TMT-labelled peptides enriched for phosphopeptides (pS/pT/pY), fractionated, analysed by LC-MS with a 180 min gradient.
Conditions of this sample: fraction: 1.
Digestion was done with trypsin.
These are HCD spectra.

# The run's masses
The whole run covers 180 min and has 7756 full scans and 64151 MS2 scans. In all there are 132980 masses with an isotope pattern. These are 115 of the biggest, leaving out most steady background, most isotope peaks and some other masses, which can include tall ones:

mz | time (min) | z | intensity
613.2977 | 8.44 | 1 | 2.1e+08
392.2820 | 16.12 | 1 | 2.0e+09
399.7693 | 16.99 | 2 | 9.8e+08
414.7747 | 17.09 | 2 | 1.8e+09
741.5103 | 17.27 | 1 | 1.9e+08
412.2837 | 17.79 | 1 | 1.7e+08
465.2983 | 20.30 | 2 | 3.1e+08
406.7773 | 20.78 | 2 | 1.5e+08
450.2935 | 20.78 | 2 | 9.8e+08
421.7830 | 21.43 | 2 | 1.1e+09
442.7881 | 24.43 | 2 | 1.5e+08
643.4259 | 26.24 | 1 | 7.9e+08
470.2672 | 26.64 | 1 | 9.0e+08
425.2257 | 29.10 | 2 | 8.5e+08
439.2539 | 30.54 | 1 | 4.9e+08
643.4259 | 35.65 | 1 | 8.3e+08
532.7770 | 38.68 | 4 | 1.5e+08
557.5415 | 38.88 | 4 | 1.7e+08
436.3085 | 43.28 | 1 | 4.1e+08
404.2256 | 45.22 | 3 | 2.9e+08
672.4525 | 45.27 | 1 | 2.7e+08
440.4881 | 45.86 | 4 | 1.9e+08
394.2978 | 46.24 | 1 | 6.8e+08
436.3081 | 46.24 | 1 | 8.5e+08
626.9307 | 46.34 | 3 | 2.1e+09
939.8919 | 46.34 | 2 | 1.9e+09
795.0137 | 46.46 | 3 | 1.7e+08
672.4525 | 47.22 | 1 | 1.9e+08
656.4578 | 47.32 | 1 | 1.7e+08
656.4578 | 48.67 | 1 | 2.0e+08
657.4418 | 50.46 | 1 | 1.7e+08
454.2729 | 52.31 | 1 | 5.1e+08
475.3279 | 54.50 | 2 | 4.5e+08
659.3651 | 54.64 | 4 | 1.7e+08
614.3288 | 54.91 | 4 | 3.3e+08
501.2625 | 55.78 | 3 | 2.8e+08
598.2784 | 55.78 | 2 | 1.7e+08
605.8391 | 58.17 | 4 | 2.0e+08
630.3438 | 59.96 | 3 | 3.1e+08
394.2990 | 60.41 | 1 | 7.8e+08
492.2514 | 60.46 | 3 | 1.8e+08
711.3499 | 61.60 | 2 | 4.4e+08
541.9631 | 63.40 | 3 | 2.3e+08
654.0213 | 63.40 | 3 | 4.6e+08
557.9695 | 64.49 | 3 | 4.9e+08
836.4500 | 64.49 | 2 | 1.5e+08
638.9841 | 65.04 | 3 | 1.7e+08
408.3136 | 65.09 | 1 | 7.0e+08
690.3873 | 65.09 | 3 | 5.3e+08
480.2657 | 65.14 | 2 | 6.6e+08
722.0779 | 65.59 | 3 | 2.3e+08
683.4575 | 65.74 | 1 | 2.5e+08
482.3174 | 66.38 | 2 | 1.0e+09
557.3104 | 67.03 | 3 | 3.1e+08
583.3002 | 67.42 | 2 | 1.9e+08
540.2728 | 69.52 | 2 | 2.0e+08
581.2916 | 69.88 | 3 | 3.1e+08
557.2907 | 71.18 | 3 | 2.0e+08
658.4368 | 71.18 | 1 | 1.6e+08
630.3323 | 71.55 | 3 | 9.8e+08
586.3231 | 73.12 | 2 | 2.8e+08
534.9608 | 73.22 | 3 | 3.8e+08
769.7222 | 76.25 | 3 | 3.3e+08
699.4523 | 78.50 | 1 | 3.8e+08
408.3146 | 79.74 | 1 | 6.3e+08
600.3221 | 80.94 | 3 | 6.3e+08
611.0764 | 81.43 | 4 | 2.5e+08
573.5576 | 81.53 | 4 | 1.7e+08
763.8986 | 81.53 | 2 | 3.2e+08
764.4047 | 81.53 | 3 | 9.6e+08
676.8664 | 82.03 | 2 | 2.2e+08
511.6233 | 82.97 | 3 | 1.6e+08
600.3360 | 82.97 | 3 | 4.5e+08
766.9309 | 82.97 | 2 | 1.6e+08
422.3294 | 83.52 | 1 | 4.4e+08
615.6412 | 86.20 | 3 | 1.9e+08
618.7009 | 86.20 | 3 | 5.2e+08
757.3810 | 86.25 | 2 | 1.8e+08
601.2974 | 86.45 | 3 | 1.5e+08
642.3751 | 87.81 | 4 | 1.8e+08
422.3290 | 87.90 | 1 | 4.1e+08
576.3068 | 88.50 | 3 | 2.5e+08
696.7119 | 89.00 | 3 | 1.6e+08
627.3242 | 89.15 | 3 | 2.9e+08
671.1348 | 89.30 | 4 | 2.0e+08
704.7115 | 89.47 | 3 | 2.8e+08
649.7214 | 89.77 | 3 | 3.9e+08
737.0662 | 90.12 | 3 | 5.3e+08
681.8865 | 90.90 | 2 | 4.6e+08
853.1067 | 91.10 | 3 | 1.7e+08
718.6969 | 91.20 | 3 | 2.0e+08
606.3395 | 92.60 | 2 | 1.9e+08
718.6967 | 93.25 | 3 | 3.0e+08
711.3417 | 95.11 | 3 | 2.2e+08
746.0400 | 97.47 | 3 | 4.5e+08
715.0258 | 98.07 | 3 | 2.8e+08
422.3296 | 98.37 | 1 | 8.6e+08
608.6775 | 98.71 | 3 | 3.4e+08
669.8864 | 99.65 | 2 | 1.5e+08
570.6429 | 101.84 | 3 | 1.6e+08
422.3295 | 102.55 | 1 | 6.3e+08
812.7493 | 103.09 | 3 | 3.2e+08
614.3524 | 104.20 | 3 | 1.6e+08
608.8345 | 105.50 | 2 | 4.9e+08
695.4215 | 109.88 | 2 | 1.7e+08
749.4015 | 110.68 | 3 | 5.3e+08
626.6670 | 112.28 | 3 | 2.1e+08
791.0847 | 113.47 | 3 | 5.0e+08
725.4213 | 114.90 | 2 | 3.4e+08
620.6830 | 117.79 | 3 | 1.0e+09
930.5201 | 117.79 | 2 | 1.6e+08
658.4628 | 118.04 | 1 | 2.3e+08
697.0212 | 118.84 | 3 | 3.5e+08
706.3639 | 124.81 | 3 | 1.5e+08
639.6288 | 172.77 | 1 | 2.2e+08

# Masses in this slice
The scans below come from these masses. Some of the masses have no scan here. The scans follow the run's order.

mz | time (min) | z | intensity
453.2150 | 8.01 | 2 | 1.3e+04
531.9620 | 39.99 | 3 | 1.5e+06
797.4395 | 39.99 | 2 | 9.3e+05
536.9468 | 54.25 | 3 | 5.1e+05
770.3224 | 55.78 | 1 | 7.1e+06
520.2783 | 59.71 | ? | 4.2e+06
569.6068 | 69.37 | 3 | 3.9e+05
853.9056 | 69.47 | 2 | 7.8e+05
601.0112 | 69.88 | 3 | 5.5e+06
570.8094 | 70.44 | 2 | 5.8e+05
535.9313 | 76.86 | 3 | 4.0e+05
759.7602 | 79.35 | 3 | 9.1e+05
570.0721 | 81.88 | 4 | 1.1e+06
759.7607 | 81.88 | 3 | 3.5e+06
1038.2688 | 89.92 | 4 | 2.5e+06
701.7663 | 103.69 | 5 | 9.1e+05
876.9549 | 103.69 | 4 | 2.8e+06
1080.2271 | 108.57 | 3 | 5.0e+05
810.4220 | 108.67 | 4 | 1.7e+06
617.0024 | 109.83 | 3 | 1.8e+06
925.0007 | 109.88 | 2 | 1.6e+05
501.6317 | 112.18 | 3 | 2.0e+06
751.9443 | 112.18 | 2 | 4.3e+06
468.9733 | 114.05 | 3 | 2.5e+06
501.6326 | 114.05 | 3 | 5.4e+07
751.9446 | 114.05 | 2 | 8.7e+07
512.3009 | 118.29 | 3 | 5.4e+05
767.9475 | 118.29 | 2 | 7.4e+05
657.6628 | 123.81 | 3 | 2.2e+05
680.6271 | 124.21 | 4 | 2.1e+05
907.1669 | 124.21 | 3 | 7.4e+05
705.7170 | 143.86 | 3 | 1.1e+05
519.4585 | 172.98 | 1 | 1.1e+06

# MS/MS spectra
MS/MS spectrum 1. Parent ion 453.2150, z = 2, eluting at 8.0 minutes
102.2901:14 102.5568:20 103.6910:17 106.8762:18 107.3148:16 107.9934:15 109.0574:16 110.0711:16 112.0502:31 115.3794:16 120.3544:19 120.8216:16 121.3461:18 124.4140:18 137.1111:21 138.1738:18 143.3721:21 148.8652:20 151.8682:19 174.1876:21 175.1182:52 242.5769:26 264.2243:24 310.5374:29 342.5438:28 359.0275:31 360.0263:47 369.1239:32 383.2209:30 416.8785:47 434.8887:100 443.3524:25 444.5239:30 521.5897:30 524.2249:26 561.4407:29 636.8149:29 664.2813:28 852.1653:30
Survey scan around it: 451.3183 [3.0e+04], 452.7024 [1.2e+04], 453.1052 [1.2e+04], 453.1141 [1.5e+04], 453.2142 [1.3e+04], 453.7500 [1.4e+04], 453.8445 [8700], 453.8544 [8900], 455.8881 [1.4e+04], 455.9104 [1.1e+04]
Assigned peaks: -
Rank 1: no peptide assigned

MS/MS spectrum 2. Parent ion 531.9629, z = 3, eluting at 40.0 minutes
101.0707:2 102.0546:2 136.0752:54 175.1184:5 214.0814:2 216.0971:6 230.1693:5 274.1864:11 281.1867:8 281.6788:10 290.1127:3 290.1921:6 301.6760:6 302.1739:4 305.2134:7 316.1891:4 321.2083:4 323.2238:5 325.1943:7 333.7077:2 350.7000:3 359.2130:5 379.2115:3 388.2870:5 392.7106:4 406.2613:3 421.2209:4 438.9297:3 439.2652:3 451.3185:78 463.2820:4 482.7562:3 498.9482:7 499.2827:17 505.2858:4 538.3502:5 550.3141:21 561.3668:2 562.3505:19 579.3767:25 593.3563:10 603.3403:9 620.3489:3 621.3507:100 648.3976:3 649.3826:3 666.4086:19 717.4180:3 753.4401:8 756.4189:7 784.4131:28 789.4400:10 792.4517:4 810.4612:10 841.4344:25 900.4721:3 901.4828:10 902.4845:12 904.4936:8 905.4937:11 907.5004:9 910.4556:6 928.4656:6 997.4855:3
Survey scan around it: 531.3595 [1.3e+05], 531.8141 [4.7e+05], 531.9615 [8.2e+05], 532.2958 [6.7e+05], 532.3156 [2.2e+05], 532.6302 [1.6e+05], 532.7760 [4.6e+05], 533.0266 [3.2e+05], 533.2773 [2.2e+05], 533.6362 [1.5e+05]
Assigned peaks:
y1+: 451.3185
y2+: 579.3767
y2++: 290.1921
y3+: 666.4086
y3++: 333.7077
y4+: 753.4401
y5+: 810.4612
b1+: 406.2613
b2+: 463.2820
b3+: 550.3141
b4+: 621.3507
b5+: 784.4131
b6+: 841.4344
b7+: 928.4656
y2-H2O+: 561.3668
y2-NH3+: 562.3505
y2-NH3++: 281.6788
y3-H2O+: 648.3976
y3-NH3+: 649.3826
y3-NH3++: 325.1943
y5-H2O+: 792.4517
b4-H2O+: 603.3403
b7-H2O+: 910.4556
b8-H2O+: 997.4855
a4+: 593.3563
a5+: 756.4189
a7+: 900.4721
int SQ: 216.0971
immonium Q: 101.0707
immonium Y: 136.0752
tag ion: 305.2134
Rank 1: (+304.21)-TGSAYGSSQK(+304.21)
Match confidence: 99%

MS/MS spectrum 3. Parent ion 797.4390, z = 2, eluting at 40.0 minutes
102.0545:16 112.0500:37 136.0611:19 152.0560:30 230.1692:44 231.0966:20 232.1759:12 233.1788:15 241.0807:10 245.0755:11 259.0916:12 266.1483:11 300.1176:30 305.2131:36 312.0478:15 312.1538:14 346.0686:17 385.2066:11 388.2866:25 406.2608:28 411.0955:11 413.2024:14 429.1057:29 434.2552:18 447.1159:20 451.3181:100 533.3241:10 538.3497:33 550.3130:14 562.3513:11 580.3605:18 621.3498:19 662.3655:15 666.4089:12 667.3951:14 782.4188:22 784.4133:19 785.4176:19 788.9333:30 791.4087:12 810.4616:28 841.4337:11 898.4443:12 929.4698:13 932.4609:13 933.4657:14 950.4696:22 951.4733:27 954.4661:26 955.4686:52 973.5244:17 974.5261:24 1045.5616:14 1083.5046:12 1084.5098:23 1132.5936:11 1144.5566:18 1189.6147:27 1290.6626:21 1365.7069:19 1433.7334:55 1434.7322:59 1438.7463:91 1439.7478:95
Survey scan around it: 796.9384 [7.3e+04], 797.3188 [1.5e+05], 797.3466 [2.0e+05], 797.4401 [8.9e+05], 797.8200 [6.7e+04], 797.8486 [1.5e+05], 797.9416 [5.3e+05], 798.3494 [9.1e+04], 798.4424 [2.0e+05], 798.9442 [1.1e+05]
Same neutral mass as scan 2, in a different charge state and at about the same time. The peaks in common include that scan's b1+, b3+, b4+, b5+, b6+, y1+, y3+ and y5+.
Assigned peaks:
y1+: 451.3181
y3+: 666.4089
y5+: 810.4616
y6+: 973.5244
b1+: 406.2608
b3+: 550.3130
b4+: 621.3498
b5+: 784.4133
b6+: 841.4337
y2-NH3+: 562.3513
tag ion: 305.2131
Rank 1: (+304.21)-TGSAYGSSQK(+304.21)
Match confidence: 99%

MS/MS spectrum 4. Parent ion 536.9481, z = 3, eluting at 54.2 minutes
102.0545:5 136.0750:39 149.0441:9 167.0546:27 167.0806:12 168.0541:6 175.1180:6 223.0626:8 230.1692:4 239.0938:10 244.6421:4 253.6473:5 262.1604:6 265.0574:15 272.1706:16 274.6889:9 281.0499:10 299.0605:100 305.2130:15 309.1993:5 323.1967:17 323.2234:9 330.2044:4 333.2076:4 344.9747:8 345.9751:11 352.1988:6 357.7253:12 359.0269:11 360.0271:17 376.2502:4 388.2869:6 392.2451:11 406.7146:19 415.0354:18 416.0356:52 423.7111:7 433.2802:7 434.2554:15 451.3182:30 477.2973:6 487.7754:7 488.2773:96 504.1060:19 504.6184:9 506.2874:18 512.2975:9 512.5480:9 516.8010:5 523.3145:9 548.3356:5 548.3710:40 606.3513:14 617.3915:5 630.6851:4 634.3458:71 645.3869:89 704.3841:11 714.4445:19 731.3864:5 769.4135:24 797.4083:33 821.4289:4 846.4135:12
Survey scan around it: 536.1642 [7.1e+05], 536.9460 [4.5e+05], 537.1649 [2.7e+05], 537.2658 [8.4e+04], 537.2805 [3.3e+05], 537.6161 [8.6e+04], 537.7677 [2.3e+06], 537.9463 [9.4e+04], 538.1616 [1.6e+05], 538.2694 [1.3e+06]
Assigned peaks:
y1+: 451.3182
y2+: 548.3710
y2++: 274.6889
y4++: 406.7146
b1+: 392.2451
b2+: 506.2874
b3+: 634.3458
b4+: 797.4083
y3-H3PO4+: 617.3915
y3-H3PO4++: 309.1993
y4-H3PO4+: 714.4445
y4-H3PO4++: 357.7253
b2-H2O+: 488.2773
a3+: 606.3513
a4+: 769.4135
immonium Y: 136.0750
tag ion: 305.2130
Rank 1: (+304.21)-SNQYPS(+79.97)PK(+304.21)
Match confidence: 90%

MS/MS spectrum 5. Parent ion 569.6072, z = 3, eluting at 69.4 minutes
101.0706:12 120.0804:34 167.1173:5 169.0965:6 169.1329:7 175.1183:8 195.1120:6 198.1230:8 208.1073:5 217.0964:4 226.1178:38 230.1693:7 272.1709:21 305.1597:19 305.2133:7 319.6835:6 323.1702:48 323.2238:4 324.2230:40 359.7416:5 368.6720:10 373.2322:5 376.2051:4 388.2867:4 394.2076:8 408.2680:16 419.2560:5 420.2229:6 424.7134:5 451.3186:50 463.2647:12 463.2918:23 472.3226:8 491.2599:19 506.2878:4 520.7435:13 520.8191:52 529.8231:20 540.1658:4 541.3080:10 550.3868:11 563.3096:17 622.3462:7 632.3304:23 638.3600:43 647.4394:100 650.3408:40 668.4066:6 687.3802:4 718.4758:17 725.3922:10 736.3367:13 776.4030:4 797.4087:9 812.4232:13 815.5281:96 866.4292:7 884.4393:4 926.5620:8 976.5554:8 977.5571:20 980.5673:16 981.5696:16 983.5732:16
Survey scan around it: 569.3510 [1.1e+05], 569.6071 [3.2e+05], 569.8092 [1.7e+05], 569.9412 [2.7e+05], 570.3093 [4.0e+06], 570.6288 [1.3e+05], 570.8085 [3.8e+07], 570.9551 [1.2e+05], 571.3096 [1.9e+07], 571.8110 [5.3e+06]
Assigned peaks:
y1+: 175.1183
y2+: 272.1709
y6+: 736.3367
y6++: 368.6720
b1+: 419.2560
b2+: 506.2878
b3+: 563.3096
b4+: 650.3408
b5+: 797.4087
b6+: 884.4393
y5-H3PO4+: 541.3080
y6-H3PO4+: 638.3600
y6-H3PO4++: 319.6835
y7-H3PO4+: 725.3922
y8-H3PO4+: 812.4232
b4-H2O+: 632.3304
b6-H2O+: 866.4292
a4+: 622.3462
immonium F: 120.0804
tag ion: 305.2133
Rank 1: (+304.21)-NSGSFSSPSIS(+79.97)PR
Match confidence: 85%
Close rivals: (+304.21)-NSGSFSSPS(+79.97)ISPR [10%]

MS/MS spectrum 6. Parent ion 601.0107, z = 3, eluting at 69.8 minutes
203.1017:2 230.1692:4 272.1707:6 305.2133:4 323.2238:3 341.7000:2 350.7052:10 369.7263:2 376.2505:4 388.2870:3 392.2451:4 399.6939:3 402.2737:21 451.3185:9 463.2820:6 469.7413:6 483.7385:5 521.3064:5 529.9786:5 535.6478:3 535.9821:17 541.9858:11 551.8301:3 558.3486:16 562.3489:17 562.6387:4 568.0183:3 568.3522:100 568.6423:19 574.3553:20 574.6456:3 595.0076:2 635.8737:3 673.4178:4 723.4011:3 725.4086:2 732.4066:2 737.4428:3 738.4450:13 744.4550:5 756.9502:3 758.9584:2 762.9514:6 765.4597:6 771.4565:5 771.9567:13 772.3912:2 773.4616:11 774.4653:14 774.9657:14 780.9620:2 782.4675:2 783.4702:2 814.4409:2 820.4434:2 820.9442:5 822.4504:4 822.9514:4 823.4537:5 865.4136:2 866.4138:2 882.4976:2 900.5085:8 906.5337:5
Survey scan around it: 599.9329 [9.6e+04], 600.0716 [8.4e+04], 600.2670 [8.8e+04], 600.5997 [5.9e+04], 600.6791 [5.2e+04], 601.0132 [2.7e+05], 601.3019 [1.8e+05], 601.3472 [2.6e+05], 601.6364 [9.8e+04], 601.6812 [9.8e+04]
Assigned peaks:
y1+: 451.3185
y4++: 402.2737
b1+: 376.2505
b2+: 463.2820
b4+: 673.4178
b5+: 744.4550
b7-H3PO4+: 900.5085
precursor-H3PO4+++: 568.3522
precursor-H2O+++: 595.0076
tag ion: 305.2133
Rank 1: (+304.21)-ASPLASS(+79.97)PVRK(+304.21)
Match confidence: 50%
Close rivals: (+304.21)-ASPLAS(+79.97)SPVRK(+304.21) [10%]

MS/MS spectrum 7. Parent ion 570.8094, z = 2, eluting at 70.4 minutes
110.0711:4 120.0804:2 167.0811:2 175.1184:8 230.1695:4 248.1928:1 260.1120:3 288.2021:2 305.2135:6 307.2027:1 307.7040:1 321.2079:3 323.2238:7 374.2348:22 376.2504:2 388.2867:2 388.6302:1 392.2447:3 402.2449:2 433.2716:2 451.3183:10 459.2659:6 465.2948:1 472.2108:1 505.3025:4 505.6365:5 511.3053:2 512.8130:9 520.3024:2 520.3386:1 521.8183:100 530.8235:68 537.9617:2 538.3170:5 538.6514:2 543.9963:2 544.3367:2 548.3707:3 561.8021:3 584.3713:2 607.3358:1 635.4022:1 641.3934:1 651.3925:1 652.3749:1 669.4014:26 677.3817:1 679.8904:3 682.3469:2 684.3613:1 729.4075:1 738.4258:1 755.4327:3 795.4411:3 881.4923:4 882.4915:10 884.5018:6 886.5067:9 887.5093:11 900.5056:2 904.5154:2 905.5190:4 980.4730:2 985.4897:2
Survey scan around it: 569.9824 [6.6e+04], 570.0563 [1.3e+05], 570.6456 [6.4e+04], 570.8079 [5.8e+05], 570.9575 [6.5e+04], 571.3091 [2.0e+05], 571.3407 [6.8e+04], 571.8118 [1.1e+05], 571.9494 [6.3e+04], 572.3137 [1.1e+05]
Assigned peaks:
y1+: 175.1184
y2+: 288.2021
y3+: 402.2449
y4+: 459.2659
y6+: 669.4014
b1+: 472.2108
b3+: 682.3469
y6-NH3+: 652.3749
b3-H3PO4+: 584.3713
b4-H3PO4+: 641.3934
b5-H3PO4+: 755.4327
precursor-H3PO4++: 521.8183
precursor-H2O++: 561.8021
tag ion: 305.2135
Rank 1: (+304.21)-S(+79.97)PLGNIR
Match confidence: 99%

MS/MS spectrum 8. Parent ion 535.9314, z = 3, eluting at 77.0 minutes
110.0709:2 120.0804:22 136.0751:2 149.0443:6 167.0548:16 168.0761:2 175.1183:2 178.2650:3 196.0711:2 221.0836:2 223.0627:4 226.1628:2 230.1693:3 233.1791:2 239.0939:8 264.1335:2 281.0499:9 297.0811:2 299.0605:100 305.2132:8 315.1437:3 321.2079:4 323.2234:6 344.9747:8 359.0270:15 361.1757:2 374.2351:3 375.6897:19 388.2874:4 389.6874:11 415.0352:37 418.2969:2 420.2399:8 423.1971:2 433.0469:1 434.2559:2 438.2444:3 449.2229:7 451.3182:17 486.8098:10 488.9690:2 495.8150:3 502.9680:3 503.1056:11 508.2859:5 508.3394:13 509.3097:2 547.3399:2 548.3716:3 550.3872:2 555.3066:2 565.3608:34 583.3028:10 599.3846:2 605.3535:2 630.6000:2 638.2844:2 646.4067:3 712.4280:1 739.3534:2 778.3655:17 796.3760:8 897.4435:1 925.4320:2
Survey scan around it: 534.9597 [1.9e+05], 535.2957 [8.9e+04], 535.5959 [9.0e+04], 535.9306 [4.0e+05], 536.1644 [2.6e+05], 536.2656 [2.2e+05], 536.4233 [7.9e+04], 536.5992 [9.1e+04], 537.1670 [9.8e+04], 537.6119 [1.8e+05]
Assigned peaks:
y1+: 451.3182
y1++: 226.1628
y2+: 508.3394
y3+: 565.3608
y4+: 712.4280
b1+: 420.2399
b2+: 583.3028
b4-H3PO4+: 739.3534
b5-H3PO4+: 796.3760
a2+: 555.3066
immonium F: 120.0804
immonium Y: 136.0751
tag ion: 305.2132
Rank 1: (+304.21)-DYSS(+79.97)GFGGK(+304.21)
Match confidence: 55%
Close rivals: (+304.21)-DYS(+79.97)SGFGGK(+304.21) [40%]

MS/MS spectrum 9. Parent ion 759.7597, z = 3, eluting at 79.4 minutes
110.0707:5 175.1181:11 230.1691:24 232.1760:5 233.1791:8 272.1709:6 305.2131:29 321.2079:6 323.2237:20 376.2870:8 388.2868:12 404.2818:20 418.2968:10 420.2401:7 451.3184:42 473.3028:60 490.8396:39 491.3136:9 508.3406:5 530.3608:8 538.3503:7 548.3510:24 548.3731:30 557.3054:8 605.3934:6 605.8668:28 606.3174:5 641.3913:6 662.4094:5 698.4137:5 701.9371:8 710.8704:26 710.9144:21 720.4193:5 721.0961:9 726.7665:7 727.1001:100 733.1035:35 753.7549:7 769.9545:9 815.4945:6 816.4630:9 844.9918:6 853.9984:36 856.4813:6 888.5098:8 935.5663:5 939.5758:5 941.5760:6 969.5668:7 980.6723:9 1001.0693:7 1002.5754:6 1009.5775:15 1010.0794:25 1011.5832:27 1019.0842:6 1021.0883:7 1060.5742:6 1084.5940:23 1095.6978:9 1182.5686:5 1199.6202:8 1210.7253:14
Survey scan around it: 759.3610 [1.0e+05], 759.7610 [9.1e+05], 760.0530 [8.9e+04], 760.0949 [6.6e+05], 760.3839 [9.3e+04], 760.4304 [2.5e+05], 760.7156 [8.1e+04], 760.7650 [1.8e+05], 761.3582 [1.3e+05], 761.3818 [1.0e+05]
Assigned peaks:
y1+: 451.3184
y2+: 548.3731
y3+: 980.6723
y3++: 490.8396
y4+: 1095.6978
y4++: 548.3510
y5+: 1210.7253
y5++: 605.8668
y6++: 662.4094
y9++: 769.9545
y11++: 853.9984
b1+: 404.2818
b9+: 1182.5686
y2-H2O+: 530.3608
y11-H2O++: 844.9918
y12-H3PO4++: 888.5098
b2-H3PO4+: 473.3028
b4-H3PO4+: 641.3913
b5-H3PO4+: 698.4137
b7-H3PO4+: 856.4813
b8-H3PO4+: 969.5668
b9-H3PO4+: 1084.5940
b10-H3PO4+: 1199.6202
b11-H3PO4++: 816.4630
a1+: 376.2870
precursor-H3PO4+++: 727.1001
precursor-H2O+++: 753.7549
tag ion: 305.2131
Rank 1: (+304.21)-VS(+79.97)PAGGTLDDK(+304.21)PK(+304.21)
Match confidence: 95%

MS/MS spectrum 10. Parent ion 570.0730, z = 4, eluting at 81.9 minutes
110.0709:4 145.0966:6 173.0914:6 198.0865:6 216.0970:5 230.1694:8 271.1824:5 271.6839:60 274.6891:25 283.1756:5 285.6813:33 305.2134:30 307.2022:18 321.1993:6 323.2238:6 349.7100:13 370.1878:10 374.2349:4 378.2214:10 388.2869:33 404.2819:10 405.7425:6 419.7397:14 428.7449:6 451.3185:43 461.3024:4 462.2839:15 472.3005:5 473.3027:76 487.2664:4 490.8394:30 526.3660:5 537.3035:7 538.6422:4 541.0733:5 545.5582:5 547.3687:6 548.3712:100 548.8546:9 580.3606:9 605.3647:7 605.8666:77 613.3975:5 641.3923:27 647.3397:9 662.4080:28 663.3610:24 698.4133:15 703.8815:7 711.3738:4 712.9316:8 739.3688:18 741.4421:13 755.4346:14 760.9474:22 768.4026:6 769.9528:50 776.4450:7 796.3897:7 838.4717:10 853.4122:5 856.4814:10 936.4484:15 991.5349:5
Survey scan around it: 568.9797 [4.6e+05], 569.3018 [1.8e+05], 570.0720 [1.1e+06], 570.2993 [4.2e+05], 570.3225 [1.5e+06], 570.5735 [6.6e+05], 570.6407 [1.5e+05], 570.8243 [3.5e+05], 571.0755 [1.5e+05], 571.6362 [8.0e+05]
The same neutral mass as scan 9, in a different charge state, but 3 min later. The peaks in common include scan 9's b1+, y1+, y2+, y3++, y5++, y6++ and y9++.
Assigned peaks:
y1+: 451.3185
y2+: 548.3712
y2++: 274.6891
y3++: 490.8394
y5++: 605.8666
y6++: 662.4080
y7++: 712.9316
y8++: 741.4421
y9++: 769.9528
b1+: 404.2819
b4+: 739.3688
b5+: 796.3897
b6+: 853.4122
y9-H2O++: 760.9474
b2-H3PO4+: 473.3027
b4-H3PO4+: 641.3923
b5-H3PO4+: 698.4133
b6-H3PO4+: 755.4346
b7-H3PO4+: 856.4814
b7-H2O+: 936.4484
a4+: 711.3738
int GGT-H2O: 198.0865
int GGT: 216.0970
int DDK(+304.21): 663.3610
int LDDK(+304.21): 776.4450
tag ion: 305.2134
Rank 1: (+304.21)-VS(+79.97)PAGGTLDDK(+304.21)PK(+304.21)
Match confidence: 95%

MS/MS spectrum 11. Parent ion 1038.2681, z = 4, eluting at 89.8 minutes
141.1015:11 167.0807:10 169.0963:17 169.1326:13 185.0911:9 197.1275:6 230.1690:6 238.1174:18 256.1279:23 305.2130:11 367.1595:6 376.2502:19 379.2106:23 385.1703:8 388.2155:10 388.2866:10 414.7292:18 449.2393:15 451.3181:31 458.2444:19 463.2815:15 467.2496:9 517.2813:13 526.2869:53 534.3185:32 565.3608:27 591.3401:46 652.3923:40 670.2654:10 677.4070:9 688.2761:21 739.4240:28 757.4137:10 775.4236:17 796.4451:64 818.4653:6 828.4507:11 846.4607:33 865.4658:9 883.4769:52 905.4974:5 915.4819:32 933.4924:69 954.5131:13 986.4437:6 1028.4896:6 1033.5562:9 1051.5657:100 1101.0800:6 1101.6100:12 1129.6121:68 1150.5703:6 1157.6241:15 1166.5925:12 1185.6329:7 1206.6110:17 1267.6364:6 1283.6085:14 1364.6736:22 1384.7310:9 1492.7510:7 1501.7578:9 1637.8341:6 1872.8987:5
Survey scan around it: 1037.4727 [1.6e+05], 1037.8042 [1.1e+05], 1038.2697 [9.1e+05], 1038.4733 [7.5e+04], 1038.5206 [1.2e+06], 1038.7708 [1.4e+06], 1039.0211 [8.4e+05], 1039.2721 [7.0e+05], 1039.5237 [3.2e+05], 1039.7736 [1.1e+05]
Assigned peaks:
y1+: 451.3181
y2+: 565.3608
y3+: 652.3923
y4+: 739.4240
y5+: 796.4451
y6+: 883.4769
y7+: 954.5131
y8+: 1051.5657
y8++: 526.2869
y9+: 1166.5925
y10+: 1267.6364
b1+: 376.2502
b2+: 463.2815
b3+: 534.3185
b4+: 591.3401
b6+: 775.4236
b7+: 846.4607
b8+: 933.4924
b10+: 1129.6121
b13+: 1384.7310
b23++: 1206.6110
y6-H2O+: 865.4658
y8-H2O+: 1033.5562
y8-H2O++: 517.2813
b6-H2O+: 757.4137
b7-H2O+: 828.4507
b8-H2O+: 915.4819
b16-H3PO4+: 1637.8341
b22-H3PO4++: 1101.0800
b23-H3PO4++: 1157.6241
a7+: 818.4653
a8+: 905.4974
int AP-CO: 141.1015
int PS-H2O: 167.0807
int AP: 169.0963
int PV-CO: 169.1326
int PS: 185.0911
int PV: 197.1275
int PSA-H2O: 238.1174
int PSA: 256.1279
int PASE: 385.1703
tag ion: 305.2130
Rank 1: (+304.21)-ASAGPSASPVPSAPSS(+79.97)PRPAAALPASESTDPASGSSNK(+304.21)
Match confidence: 75%
Close rivals: (+304.21)-ASAGPSASPVPSAPS(+79.97)SPRPAAALPASESTDPASGSSNK(+304.21) [20%]

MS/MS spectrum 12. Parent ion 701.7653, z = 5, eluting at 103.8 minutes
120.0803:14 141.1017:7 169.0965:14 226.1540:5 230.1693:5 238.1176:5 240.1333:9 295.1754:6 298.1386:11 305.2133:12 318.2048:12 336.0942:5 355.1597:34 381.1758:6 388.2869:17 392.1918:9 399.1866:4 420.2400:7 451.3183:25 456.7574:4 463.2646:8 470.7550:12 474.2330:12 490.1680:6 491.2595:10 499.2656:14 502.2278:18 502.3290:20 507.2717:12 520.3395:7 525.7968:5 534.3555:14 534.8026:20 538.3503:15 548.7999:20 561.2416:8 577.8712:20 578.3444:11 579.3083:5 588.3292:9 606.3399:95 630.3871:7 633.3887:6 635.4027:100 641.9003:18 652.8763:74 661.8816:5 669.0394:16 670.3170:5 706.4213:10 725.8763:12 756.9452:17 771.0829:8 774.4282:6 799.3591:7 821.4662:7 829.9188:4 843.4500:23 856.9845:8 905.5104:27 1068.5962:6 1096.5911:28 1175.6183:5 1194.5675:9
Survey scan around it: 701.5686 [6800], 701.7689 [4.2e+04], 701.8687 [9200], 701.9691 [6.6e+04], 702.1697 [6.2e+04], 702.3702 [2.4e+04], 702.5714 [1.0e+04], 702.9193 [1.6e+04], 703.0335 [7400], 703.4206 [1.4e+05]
Assigned peaks:
y1+: 451.3183
y2+: 538.3503
y3+: 635.4027
y3++: 318.2048
y4++: 534.3555
y5++: 577.8712
y6++: 641.9003
y7++: 706.4213
y8++: 756.9452
y9++: 821.4662
y10++: 856.9845
y11++: 905.5104
y16+++: 771.0829
b1+: 420.2400
b2+: 507.2717
b3+: 606.3399
b5+: 774.4282
b9+: 1194.5675
y2-H2O+: 520.3395
y6-NH3++: 633.3887
b3-H2O+: 588.3292
b6-H3PO4+: 843.4500
b9-H3PO4+: 1096.5911
a3+: 578.3444
int PA-CO: 141.1017
int PA: 169.0965
int PAA: 240.1333
int PAE: 298.1386
int PAS(+79.97): 336.0942
int PAAD: 355.1597
int PAET: 399.1866
int PAS(+79.97)PG: 490.1680
int PAADF: 502.2278
immonium F: 120.0803
tag ion: 305.2133
Rank 1: (+304.21)-DSVPAS(+79.97)PGVPAADFPAETEQSK(+304.21)PSK(+304.21)
Match confidence: 99%

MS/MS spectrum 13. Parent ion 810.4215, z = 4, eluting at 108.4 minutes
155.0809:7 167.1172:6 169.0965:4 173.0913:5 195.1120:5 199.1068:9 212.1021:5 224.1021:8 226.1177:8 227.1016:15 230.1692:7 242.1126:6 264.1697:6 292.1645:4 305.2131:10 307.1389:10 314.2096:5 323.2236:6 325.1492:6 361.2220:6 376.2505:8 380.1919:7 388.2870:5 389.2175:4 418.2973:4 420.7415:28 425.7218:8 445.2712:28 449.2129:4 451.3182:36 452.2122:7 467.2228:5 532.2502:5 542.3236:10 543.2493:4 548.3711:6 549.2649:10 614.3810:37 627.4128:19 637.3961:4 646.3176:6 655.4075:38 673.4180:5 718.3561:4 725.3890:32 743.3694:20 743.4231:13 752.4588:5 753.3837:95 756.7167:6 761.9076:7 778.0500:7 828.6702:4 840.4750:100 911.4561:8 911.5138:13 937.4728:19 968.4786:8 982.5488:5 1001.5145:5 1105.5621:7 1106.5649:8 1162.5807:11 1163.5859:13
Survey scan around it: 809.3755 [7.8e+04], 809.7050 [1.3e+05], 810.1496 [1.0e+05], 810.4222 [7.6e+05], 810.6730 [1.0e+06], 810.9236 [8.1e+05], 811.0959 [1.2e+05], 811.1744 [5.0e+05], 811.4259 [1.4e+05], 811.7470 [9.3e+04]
Assigned peaks:
y1+: 451.3182
y2+: 614.3810
y3+: 743.4231
y4+: 840.4750
y4++: 420.7415
y5+: 911.5138
y6+: 982.5488
b1+: 376.2505
b2+: 543.2493
b4+: 753.3837
b2-H3PO4+: 445.2712
b3-H3PO4+: 542.3236
b4-H3PO4+: 655.4075
b5-H3PO4+: 752.4588
a4+: 725.3890
int PG: 155.0809
int PP-CO: 167.1172
int PA: 169.0965
int TA: 173.0913
int PP: 195.1120
int EP-CO: 199.1068
int GPG: 212.1021
int PGS-H2O: 224.1021
int PGA: 226.1177
int EP: 227.1016
int PGS: 242.1126
int PPP: 292.1645
int PAGPG: 380.1919
int PPPP: 389.2175
int PPGAE: 452.2122
int PAGPGS: 467.2228
int PPPGAE: 549.2649
tag ion: 305.2131
Rank 1: (+304.21)-AS(+79.97)PLPPPPPPPGAEPAGPGSTAAPEYK(+304.21)
Match confidence: 90%

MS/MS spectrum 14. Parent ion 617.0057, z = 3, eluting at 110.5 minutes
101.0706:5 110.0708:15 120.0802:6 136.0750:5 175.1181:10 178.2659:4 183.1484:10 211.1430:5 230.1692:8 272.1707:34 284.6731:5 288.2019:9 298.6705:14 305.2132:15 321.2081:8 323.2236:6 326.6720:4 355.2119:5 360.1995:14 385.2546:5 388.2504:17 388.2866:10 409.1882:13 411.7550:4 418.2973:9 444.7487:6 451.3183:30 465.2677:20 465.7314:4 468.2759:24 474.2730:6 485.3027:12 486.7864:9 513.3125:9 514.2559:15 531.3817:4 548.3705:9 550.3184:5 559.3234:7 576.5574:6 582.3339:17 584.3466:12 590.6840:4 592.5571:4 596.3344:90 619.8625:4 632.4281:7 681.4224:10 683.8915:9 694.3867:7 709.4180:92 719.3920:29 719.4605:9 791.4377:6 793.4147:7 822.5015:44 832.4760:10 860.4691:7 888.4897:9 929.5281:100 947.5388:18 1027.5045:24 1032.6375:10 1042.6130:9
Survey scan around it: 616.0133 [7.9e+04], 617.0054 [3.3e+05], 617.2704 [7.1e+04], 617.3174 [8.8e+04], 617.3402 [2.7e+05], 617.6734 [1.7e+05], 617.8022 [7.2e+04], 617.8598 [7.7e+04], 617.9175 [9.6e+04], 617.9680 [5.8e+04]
Assigned peaks:
y1+: 175.1181
y2+: 272.1707
y3+: 385.2546
y4+: 513.3125
y6++: 409.1882
y7++: 465.7314
y8+: 1027.5045
y8++: 514.2559
b1+: 468.2759
b2+: 596.3344
b3+: 709.4180
b4+: 822.5015
b6+: 1032.6375
y5-H3PO4+: 582.3339
y6-H3PO4+: 719.3920
y6-H3PO4++: 360.1995
y7-H3PO4+: 832.4760
y8-H3PO4+: 929.5281
y8-H3PO4++: 465.2677
y9-H3PO4+: 1042.6130
b8-H3PO4++: 619.8625
b9-H3PO4++: 683.8915
a3+: 681.4224
precursor-H3PO4+++: 584.3466
int LP-CO: 183.1484
int LP: 211.1430
immonium Q: 101.0706
immonium H: 110.0708
immonium Y: 136.0750
tag ion: 305.2132
Rank 1: (+304.21)-YQILPLHS(+79.97)QIPR
Match confidence: 99%

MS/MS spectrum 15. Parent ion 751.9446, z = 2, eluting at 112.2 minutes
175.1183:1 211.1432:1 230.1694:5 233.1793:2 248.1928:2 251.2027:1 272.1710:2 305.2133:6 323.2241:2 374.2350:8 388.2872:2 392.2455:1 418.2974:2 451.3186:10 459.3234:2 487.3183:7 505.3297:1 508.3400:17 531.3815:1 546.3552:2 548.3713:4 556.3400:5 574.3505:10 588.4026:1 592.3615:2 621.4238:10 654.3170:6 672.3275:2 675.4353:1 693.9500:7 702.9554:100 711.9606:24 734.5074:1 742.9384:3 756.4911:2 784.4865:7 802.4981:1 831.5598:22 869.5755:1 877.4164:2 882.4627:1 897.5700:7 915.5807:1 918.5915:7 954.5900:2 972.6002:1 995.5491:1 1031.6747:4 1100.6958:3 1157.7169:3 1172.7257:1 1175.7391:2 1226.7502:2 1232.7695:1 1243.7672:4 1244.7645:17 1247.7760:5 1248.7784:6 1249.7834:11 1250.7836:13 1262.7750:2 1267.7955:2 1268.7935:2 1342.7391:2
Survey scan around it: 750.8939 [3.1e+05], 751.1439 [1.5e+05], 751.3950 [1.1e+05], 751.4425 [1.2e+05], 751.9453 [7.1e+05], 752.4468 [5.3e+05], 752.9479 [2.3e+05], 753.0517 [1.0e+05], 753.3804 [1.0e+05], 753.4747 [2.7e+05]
Assigned peaks:
y1+: 451.3186
y2+: 508.3400
y3+: 621.4238
y4+: 734.5074
y5+: 831.5598
y6+: 918.5915
y7+: 1031.6747
b3+: 672.3275
b5+: 882.4627
b6+: 995.5491
b2-H3PO4+: 487.3183
b3-H3PO4+: 574.3505
b3-H2O+: 654.3170
b5-H3PO4+: 784.4865
b6-H3PO4+: 897.5700
b7-H3PO4+: 954.5900
precursor-H3PO4++: 702.9554
precursor-H2O++: 742.9384
int PI: 211.1432
tag ion: 305.2133
Rank 1: (+304.21)-S(+79.97)LSPIIGK(+304.21)
Match confidence: 90%
Close rivals: (+304.21)-SLS(+79.97)PIIGK(+304.21) [5%]

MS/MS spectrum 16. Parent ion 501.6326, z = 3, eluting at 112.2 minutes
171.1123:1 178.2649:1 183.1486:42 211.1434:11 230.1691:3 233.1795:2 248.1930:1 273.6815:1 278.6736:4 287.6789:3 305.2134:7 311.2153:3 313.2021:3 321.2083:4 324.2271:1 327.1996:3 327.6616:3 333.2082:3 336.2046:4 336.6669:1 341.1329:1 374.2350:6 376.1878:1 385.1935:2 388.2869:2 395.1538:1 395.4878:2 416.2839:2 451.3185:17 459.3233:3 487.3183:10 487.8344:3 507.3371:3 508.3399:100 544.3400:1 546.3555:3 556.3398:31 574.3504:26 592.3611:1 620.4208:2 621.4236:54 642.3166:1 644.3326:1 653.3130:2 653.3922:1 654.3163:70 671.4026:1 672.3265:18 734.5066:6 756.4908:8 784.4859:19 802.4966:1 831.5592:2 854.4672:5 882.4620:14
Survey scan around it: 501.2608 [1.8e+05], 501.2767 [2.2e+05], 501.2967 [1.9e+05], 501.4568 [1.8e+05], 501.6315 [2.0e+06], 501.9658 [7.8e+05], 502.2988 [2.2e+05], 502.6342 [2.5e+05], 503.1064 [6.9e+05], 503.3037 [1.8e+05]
Same neutral mass as scan 15, in a different charge state and at about the same time. The peaks in common include scan 15's b3+, b5+, y1+, y2+, y3+, y4+ and y5+.
Assigned peaks:
y1+: 451.3185
y2+: 508.3399
y3+: 621.4236
y3++: 311.2153
y4+: 734.5066
y5+: 831.5592
y5++: 416.2839
b3+: 672.3265
b5+: 882.4620
y7-H2O++: 507.3371
b2-H3PO4+: 487.3183
b3-H3PO4+: 574.3504
b3-H2O+: 654.3163
b4-H3PO4+: 671.4026
b5-H3PO4+: 784.4859
a3+: 644.3326
a5+: 854.4672
int IG: 171.1123
int PI-CO: 183.1486
int PI: 211.1434
int PII: 324.2271
tag ion: 305.2134
Rank 1: (+304.21)-S(+79.97)LSPIIGK(+304.21)
Match confidence: 95%

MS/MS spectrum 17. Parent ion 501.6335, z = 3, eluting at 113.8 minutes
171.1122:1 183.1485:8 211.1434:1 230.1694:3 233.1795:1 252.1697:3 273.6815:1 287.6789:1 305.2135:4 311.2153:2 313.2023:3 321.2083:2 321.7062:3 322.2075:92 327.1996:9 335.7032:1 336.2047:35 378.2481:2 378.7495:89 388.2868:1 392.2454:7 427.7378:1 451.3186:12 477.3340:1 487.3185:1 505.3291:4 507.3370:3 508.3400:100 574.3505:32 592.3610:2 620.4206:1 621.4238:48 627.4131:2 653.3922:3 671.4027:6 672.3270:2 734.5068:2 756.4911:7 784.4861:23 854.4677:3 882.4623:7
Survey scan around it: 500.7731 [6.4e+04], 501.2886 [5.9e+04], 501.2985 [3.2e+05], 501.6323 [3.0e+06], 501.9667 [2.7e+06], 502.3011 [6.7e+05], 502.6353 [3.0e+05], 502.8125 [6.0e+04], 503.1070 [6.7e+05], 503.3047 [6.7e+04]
Same precursor as scan 16, but 2 min later. A modification may sit on another residue here, which would move the fragments between the two sites. Shared peaks include scan 16's b3+, b5+, y1+, y2+, y3+, y3++ and y4+.
Assigned peaks:
y1+: 451.3186
y2+: 508.3400
y3+: 621.4238
y3++: 311.2153
y4+: 734.5068
b1+: 392.2454
b2+: 505.3291
b3+: 672.3270
b5+: 882.4623
y7-H3PO4++: 507.3370
b2-H2O+: 487.3185
b3-H3PO4+: 574.3505
b4-H3PO4+: 671.4027
b5-H3PO4+: 784.4861
a2+: 477.3340
a5+: 854.4677
int IG: 171.1122
int PI-CO: 183.1485
int PI: 211.1434
tag ion: 305.2135
Rank 1: (+304.21)-SLS(+79.97)PIIGK(+304.21)
Match confidence: 99%

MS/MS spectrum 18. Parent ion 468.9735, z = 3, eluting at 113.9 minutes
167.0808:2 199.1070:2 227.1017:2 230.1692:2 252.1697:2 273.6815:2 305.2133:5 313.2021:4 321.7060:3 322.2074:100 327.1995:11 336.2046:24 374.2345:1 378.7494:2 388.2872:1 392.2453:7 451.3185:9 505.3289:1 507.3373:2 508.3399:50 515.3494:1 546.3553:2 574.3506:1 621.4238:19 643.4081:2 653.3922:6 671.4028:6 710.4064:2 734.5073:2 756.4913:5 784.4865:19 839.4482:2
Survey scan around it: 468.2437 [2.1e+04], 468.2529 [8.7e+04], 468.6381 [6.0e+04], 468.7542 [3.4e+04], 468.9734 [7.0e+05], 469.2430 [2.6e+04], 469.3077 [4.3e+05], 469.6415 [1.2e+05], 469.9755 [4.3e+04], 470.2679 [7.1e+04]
Compared with scan 15, the neutral mass is about 97.98 Da lighter. Recurring here: that scan's y1+, y2+, y3+ and y4+. Shifted by that mass: that scan's b3+ to 574.3506, b5+ to 784.4865.
Assigned peaks:
y1+: 451.3185
y2+: 508.3399
y3+: 621.4238
y4+: 734.5073
y7++: 507.3373
b1+: 392.2453
b2+: 505.3289
b3+: 574.3506
b4+: 671.4028
b5+: 784.4865
b4-H2O+: 653.3922
a3+: 546.3553
a4+: 643.4081
a5+: 756.4913
int S(-18.01)P: 167.0808
tag ion: 305.2133
Rank 1: (+304.21)-SLS(-18.01)PIIGK(+304.21)
Match confidence: 90%

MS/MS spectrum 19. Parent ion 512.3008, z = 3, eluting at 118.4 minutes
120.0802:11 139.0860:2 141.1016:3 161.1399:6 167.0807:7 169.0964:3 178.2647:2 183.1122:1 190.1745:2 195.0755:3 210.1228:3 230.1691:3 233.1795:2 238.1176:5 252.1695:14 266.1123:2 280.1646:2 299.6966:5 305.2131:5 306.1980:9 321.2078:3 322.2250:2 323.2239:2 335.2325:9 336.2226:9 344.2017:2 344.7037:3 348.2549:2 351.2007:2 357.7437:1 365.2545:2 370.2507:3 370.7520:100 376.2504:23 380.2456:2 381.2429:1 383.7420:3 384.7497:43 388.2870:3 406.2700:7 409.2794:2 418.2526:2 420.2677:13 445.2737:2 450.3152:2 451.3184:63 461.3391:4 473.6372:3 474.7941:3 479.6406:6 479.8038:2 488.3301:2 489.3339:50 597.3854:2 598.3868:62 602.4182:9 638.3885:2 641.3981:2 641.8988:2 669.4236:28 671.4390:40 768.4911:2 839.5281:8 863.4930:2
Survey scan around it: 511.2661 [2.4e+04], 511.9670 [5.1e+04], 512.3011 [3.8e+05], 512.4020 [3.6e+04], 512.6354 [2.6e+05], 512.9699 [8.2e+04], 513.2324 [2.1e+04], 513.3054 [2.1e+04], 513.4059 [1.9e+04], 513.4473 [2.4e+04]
Assigned peaks:
y1+: 451.3184
y2+: 598.3868
y2++: 299.6966
y3+: 669.4236
y4++: 383.7420
b1+: 376.2504
b2+: 489.3339
b3+: 602.4182
y5-H3PO4++: 418.2526
y6-H3PO4++: 474.7941
b4-H3PO4+: 671.4390
b5-H3PO4+: 768.4911
b6-H3PO4+: 839.5281
a1+: 348.2549
a2+: 461.3391
precursor-H3PO4+++: 479.6406
int PA-CO: 141.1016
int PA: 169.0964
immonium F: 120.0802
tag ion: 305.2131
Rank 1: (+304.21)-AILS(+79.97)PAFK(+304.21)
Match confidence: 99%

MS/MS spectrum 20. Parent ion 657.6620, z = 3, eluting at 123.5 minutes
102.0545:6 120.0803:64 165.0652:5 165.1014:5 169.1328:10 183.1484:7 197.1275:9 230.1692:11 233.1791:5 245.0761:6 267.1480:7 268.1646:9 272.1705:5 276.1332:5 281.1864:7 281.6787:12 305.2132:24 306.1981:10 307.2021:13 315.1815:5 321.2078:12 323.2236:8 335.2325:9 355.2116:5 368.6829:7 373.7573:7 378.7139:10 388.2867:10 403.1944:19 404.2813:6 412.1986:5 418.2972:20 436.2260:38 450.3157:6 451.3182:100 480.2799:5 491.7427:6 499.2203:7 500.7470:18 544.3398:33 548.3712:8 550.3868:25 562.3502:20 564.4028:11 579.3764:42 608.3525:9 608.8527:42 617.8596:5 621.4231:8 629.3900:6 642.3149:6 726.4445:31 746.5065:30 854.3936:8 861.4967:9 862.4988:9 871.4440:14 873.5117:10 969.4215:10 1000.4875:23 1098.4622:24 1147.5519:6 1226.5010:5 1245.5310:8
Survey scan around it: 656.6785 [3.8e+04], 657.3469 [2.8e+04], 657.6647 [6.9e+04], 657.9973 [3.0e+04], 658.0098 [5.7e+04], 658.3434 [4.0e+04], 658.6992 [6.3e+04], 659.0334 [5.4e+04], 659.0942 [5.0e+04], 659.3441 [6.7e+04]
Assigned peaks:
y1+: 451.3182
y2+: 579.3764
y3+: 726.4445
y4+: 873.5117
b1+: 418.2972
b3+: 642.3149
b5+: 854.3936
b6+: 969.4215
b7+: 1098.4622
b8+: 1245.5310
y2-NH3+: 562.3502
y2-NH3++: 281.6787
y3-NH3++: 355.2116
b3-H3PO4+: 544.3398
b6-H3PO4+: 871.4440
b7-H3PO4+: 1000.4875
b8-H3PO4+: 1147.5519
int DE: 245.0761
int FQ: 276.1332
immonium E: 102.0545
immonium F: 120.0803
tag ion: 305.2132
Rank 1: (+304.21)-LGS(+79.97)PDDEFFQK(+304.21)
Match confidence: 98%

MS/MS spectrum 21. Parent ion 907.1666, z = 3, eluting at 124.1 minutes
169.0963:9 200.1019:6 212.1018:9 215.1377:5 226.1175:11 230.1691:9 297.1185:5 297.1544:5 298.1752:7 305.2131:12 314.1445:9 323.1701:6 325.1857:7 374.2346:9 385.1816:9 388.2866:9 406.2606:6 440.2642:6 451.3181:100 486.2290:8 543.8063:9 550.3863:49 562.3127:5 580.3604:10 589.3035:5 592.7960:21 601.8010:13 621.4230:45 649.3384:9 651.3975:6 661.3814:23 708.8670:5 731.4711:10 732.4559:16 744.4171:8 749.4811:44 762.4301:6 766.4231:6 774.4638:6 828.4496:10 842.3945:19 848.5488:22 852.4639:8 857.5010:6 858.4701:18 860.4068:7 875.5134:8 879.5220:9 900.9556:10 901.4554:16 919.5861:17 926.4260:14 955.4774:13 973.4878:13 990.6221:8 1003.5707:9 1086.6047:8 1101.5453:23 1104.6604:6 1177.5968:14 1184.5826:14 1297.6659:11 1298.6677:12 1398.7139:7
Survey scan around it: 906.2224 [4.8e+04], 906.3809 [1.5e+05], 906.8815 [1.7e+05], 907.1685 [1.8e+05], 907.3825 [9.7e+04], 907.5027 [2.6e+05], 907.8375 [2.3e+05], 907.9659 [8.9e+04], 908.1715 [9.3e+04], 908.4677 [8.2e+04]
Assigned peaks:
y1+: 451.3181
y2+: 550.3863
y3+: 621.4230
y4+: 749.4811
y5+: 848.5488
y6+: 919.5861
y7+: 990.6221
y8+: 1104.6604
b1+: 406.2606
b5+: 860.4068
b6+: 973.4878
b7+: 1101.5453
y4-H2O+: 731.4711
y4-NH3+: 732.4559
b3-H3PO4+: 562.3127
b4-H3PO4+: 661.3814
b5-H3PO4+: 762.4301
b5-H2O+: 842.3945
b6-H3PO4+: 875.5134
b6-H2O+: 955.4774
b7-H3PO4+: 1003.5707
b8-H2O+: 1184.5826
b9-H2O+: 1297.6659
b10-H2O+: 1398.7139
int AQ: 200.1019
int TL: 215.1377
int AQN: 314.1445
int AQNA: 385.1816
tag ion: 305.2131
b9-H2O+ isotope: 1298.6677
Rank 1: (+304.21)-TSS(+79.97)VTLQTITAQNAAVQAVK(+304.21)
Match confidence: 55%
Close rivals: (+304.21)-TS(+79.97)SVTLQTITAQNAAVQAVK(+304.21) [40%]

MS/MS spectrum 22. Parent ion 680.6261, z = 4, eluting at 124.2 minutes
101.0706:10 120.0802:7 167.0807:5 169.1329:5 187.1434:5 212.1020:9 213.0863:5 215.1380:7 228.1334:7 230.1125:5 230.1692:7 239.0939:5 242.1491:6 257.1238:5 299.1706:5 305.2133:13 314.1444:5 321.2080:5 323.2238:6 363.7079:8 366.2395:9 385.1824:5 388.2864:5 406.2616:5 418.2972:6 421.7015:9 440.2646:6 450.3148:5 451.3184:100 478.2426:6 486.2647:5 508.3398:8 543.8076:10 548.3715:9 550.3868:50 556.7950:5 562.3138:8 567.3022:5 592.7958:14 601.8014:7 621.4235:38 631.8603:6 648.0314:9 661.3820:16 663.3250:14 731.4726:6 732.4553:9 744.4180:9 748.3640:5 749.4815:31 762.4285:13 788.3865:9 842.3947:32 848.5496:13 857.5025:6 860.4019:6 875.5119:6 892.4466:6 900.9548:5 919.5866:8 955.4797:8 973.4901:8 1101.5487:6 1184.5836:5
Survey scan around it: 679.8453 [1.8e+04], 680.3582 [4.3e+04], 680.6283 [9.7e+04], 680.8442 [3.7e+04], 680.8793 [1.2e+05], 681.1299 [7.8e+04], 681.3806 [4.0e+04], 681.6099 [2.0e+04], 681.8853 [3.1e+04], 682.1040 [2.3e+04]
Assigned peaks:
y1+: 451.3184
y2+: 550.3868
y3+: 621.4235
y4+: 749.4815
y5+: 848.5496
y6+: 919.5866
b1+: 406.2616
b5+: 860.4019
b6+: 973.4901
b7+: 1101.5487
y4-H2O+: 731.4726
y4-NH3+: 732.4553
b3-H3PO4+: 562.3138
b4-H3PO4+: 661.3820
b5-H3PO4+: 762.4285
b5-H2O+: 842.3947
b6-H3PO4+: 875.5119
b6-H2O+: 955.4797
b8-H2O+: 1184.5836
int TL-CO: 187.1434
int QT-H2O: 212.1020
int TL: 215.1380
int VQ: 228.1334
int QT: 230.1125
int LQ: 242.1491
int NAA: 257.1238
int AVQ: 299.1706
int AQN: 314.1444
int AQNA: 385.1824
immonium Q: 101.0706
tag ion: 305.2133
Rank 1: (+304.21)-TSS(+79.97)VTLQTITAQNAAVQAVK(+304.21)
Match confidence: 50%
Close rivals: (+304.21)-TS(+79.97)SVTLQTITAQNAAVQAVK(+304.21) [45%]

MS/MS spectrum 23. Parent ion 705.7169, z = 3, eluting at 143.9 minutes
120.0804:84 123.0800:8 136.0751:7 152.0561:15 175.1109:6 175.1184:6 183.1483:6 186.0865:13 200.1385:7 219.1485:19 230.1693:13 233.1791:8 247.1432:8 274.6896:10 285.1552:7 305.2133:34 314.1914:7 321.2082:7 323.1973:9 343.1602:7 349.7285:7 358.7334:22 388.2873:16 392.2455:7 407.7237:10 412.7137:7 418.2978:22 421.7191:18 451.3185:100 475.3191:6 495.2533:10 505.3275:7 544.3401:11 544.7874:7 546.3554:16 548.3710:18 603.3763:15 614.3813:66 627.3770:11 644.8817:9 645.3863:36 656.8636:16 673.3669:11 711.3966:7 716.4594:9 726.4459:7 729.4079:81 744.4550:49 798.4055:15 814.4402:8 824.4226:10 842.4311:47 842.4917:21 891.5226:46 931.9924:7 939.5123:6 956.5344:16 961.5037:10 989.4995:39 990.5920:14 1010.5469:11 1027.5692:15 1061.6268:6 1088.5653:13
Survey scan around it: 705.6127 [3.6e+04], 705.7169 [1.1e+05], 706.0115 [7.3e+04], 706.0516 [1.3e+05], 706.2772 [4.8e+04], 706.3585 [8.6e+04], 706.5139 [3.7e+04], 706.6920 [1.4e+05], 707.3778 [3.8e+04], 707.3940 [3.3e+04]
Assigned peaks:
y1+: 451.3185
y2+: 614.3813
y3+: 729.4079
y4+: 842.4917
y5+: 956.5344
y6+: 1027.5692
b1+: 418.2978
b2+: 475.3191
b5+: 842.4311
b6+: 989.4995
b7+: 1088.5653
y3-H2O+: 711.3966
y5-NH3+: 939.5123
y6-NH3+: 1010.5469
b3-H3PO4+: 544.3401
b4-H3PO4+: 645.3863
b5-H3PO4+: 744.4550
b5-H2O+: 824.4226
b6-H3PO4+: 891.5226
b7-H3PO4+: 990.5920
b8-H3PO4+: 1061.6268
a5+: 814.4402
a6+: 961.5037
int AN: 186.0865
int VF-CO: 219.1485
int VF: 247.1432
int VAN: 285.1552
int NLD: 343.1602
immonium F: 120.0804
immonium Y: 136.0751
tag ion: 305.2133
Rank 1: (+304.21)-LGS(+79.97)TVFVANLDYK(+304.21)
Match confidence: 95%

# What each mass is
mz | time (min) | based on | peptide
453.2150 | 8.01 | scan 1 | unassigned
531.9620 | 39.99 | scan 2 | (+304.21)-TGSAYGSSQK(+304.21)
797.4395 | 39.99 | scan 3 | (+304.21)-TGSAYGSSQK(+304.21)
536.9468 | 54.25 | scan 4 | (+304.21)-SNQYPS(+79.97)PK(+304.21)
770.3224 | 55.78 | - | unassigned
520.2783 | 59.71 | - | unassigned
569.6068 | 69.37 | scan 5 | (+304.21)-NSGSFSSPSIS(+79.97)PR (site uncertain)
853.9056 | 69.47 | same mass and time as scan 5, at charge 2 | (+304.21)-NSGSFSSPSIS(+79.97)PR (site uncertain)
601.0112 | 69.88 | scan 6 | (+304.21)-ASPLASS(+79.97)PVRK(+304.21) (uncertain)
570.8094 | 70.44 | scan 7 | (+304.21)-S(+79.97)PLGNIR
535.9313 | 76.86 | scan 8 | (+304.21)-DYSS(+79.97)GFGGK(+304.21) (site uncertain)
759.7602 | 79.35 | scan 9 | (+304.21)-VS(+79.97)PAGGTLDDK(+304.21)PK(+304.21)
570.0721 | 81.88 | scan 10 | (+304.21)-VS(+79.97)PAGGTLDDK(+304.21)PK(+304.21)
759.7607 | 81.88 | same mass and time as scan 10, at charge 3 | (+304.21)-VS(+79.97)PAGGTLDDK(+304.21)PK(+304.21)
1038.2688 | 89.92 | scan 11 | (+304.21)-ASAGPSASPVPSAPSS(+79.97)PRPAAALPASESTDPASGSSNK(+304.21) (site uncertain)
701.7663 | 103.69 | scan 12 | (+304.21)-DSVPAS(+79.97)PGVPAADFPAETEQSK(+304.21)PSK(+304.21)
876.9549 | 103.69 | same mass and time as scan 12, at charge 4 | (+304.21)-DSVPAS(+79.97)PGVPAADFPAETEQSK(+304.21)PSK(+304.21)
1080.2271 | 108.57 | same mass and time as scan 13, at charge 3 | (+304.21)-AS(+79.97)PLPPPPPPPGAEPAGPGSTAAPEYK(+304.21)
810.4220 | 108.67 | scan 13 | (+304.21)-AS(+79.97)PLPPPPPPPGAEPAGPGSTAAPEYK(+304.21)
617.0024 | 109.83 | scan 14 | (+304.21)-YQILPLHS(+79.97)QIPR
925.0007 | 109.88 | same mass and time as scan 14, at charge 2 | (+304.21)-YQILPLHS(+79.97)QIPR
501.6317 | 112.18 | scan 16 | (+304.21)-S(+79.97)LSPIIGK(+304.21)
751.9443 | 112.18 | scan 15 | (+304.21)-S(+79.97)LSPIIGK(+304.21) (site uncertain)
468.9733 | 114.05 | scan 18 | (+304.21)-SLS(-18.01)PIIGK(+304.21)
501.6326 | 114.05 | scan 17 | (+304.21)-SLS(+79.97)PIIGK(+304.21)
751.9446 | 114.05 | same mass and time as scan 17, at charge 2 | (+304.21)-SLS(+79.97)PIIGK(+304.21)
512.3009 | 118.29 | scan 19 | (+304.21)-AILS(+79.97)PAFK(+304.21)
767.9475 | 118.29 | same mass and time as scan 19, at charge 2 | (+304.21)-AILS(+79.97)PAFK(+304.21)
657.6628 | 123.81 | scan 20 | (+304.21)-LGS(+79.97)PDDEFFQK(+304.21)
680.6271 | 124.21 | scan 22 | (+304.21)-TSS(+79.97)VTLQTITAQNAAVQAVK(+304.21) (site uncertain)
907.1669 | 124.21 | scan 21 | (+304.21)-TSS(+79.97)VTLQTITAQNAAVQAVK(+304.21) (site uncertain)
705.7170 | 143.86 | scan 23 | (+304.21)-LGS(+79.97)TVFVANLDYK(+304.21)
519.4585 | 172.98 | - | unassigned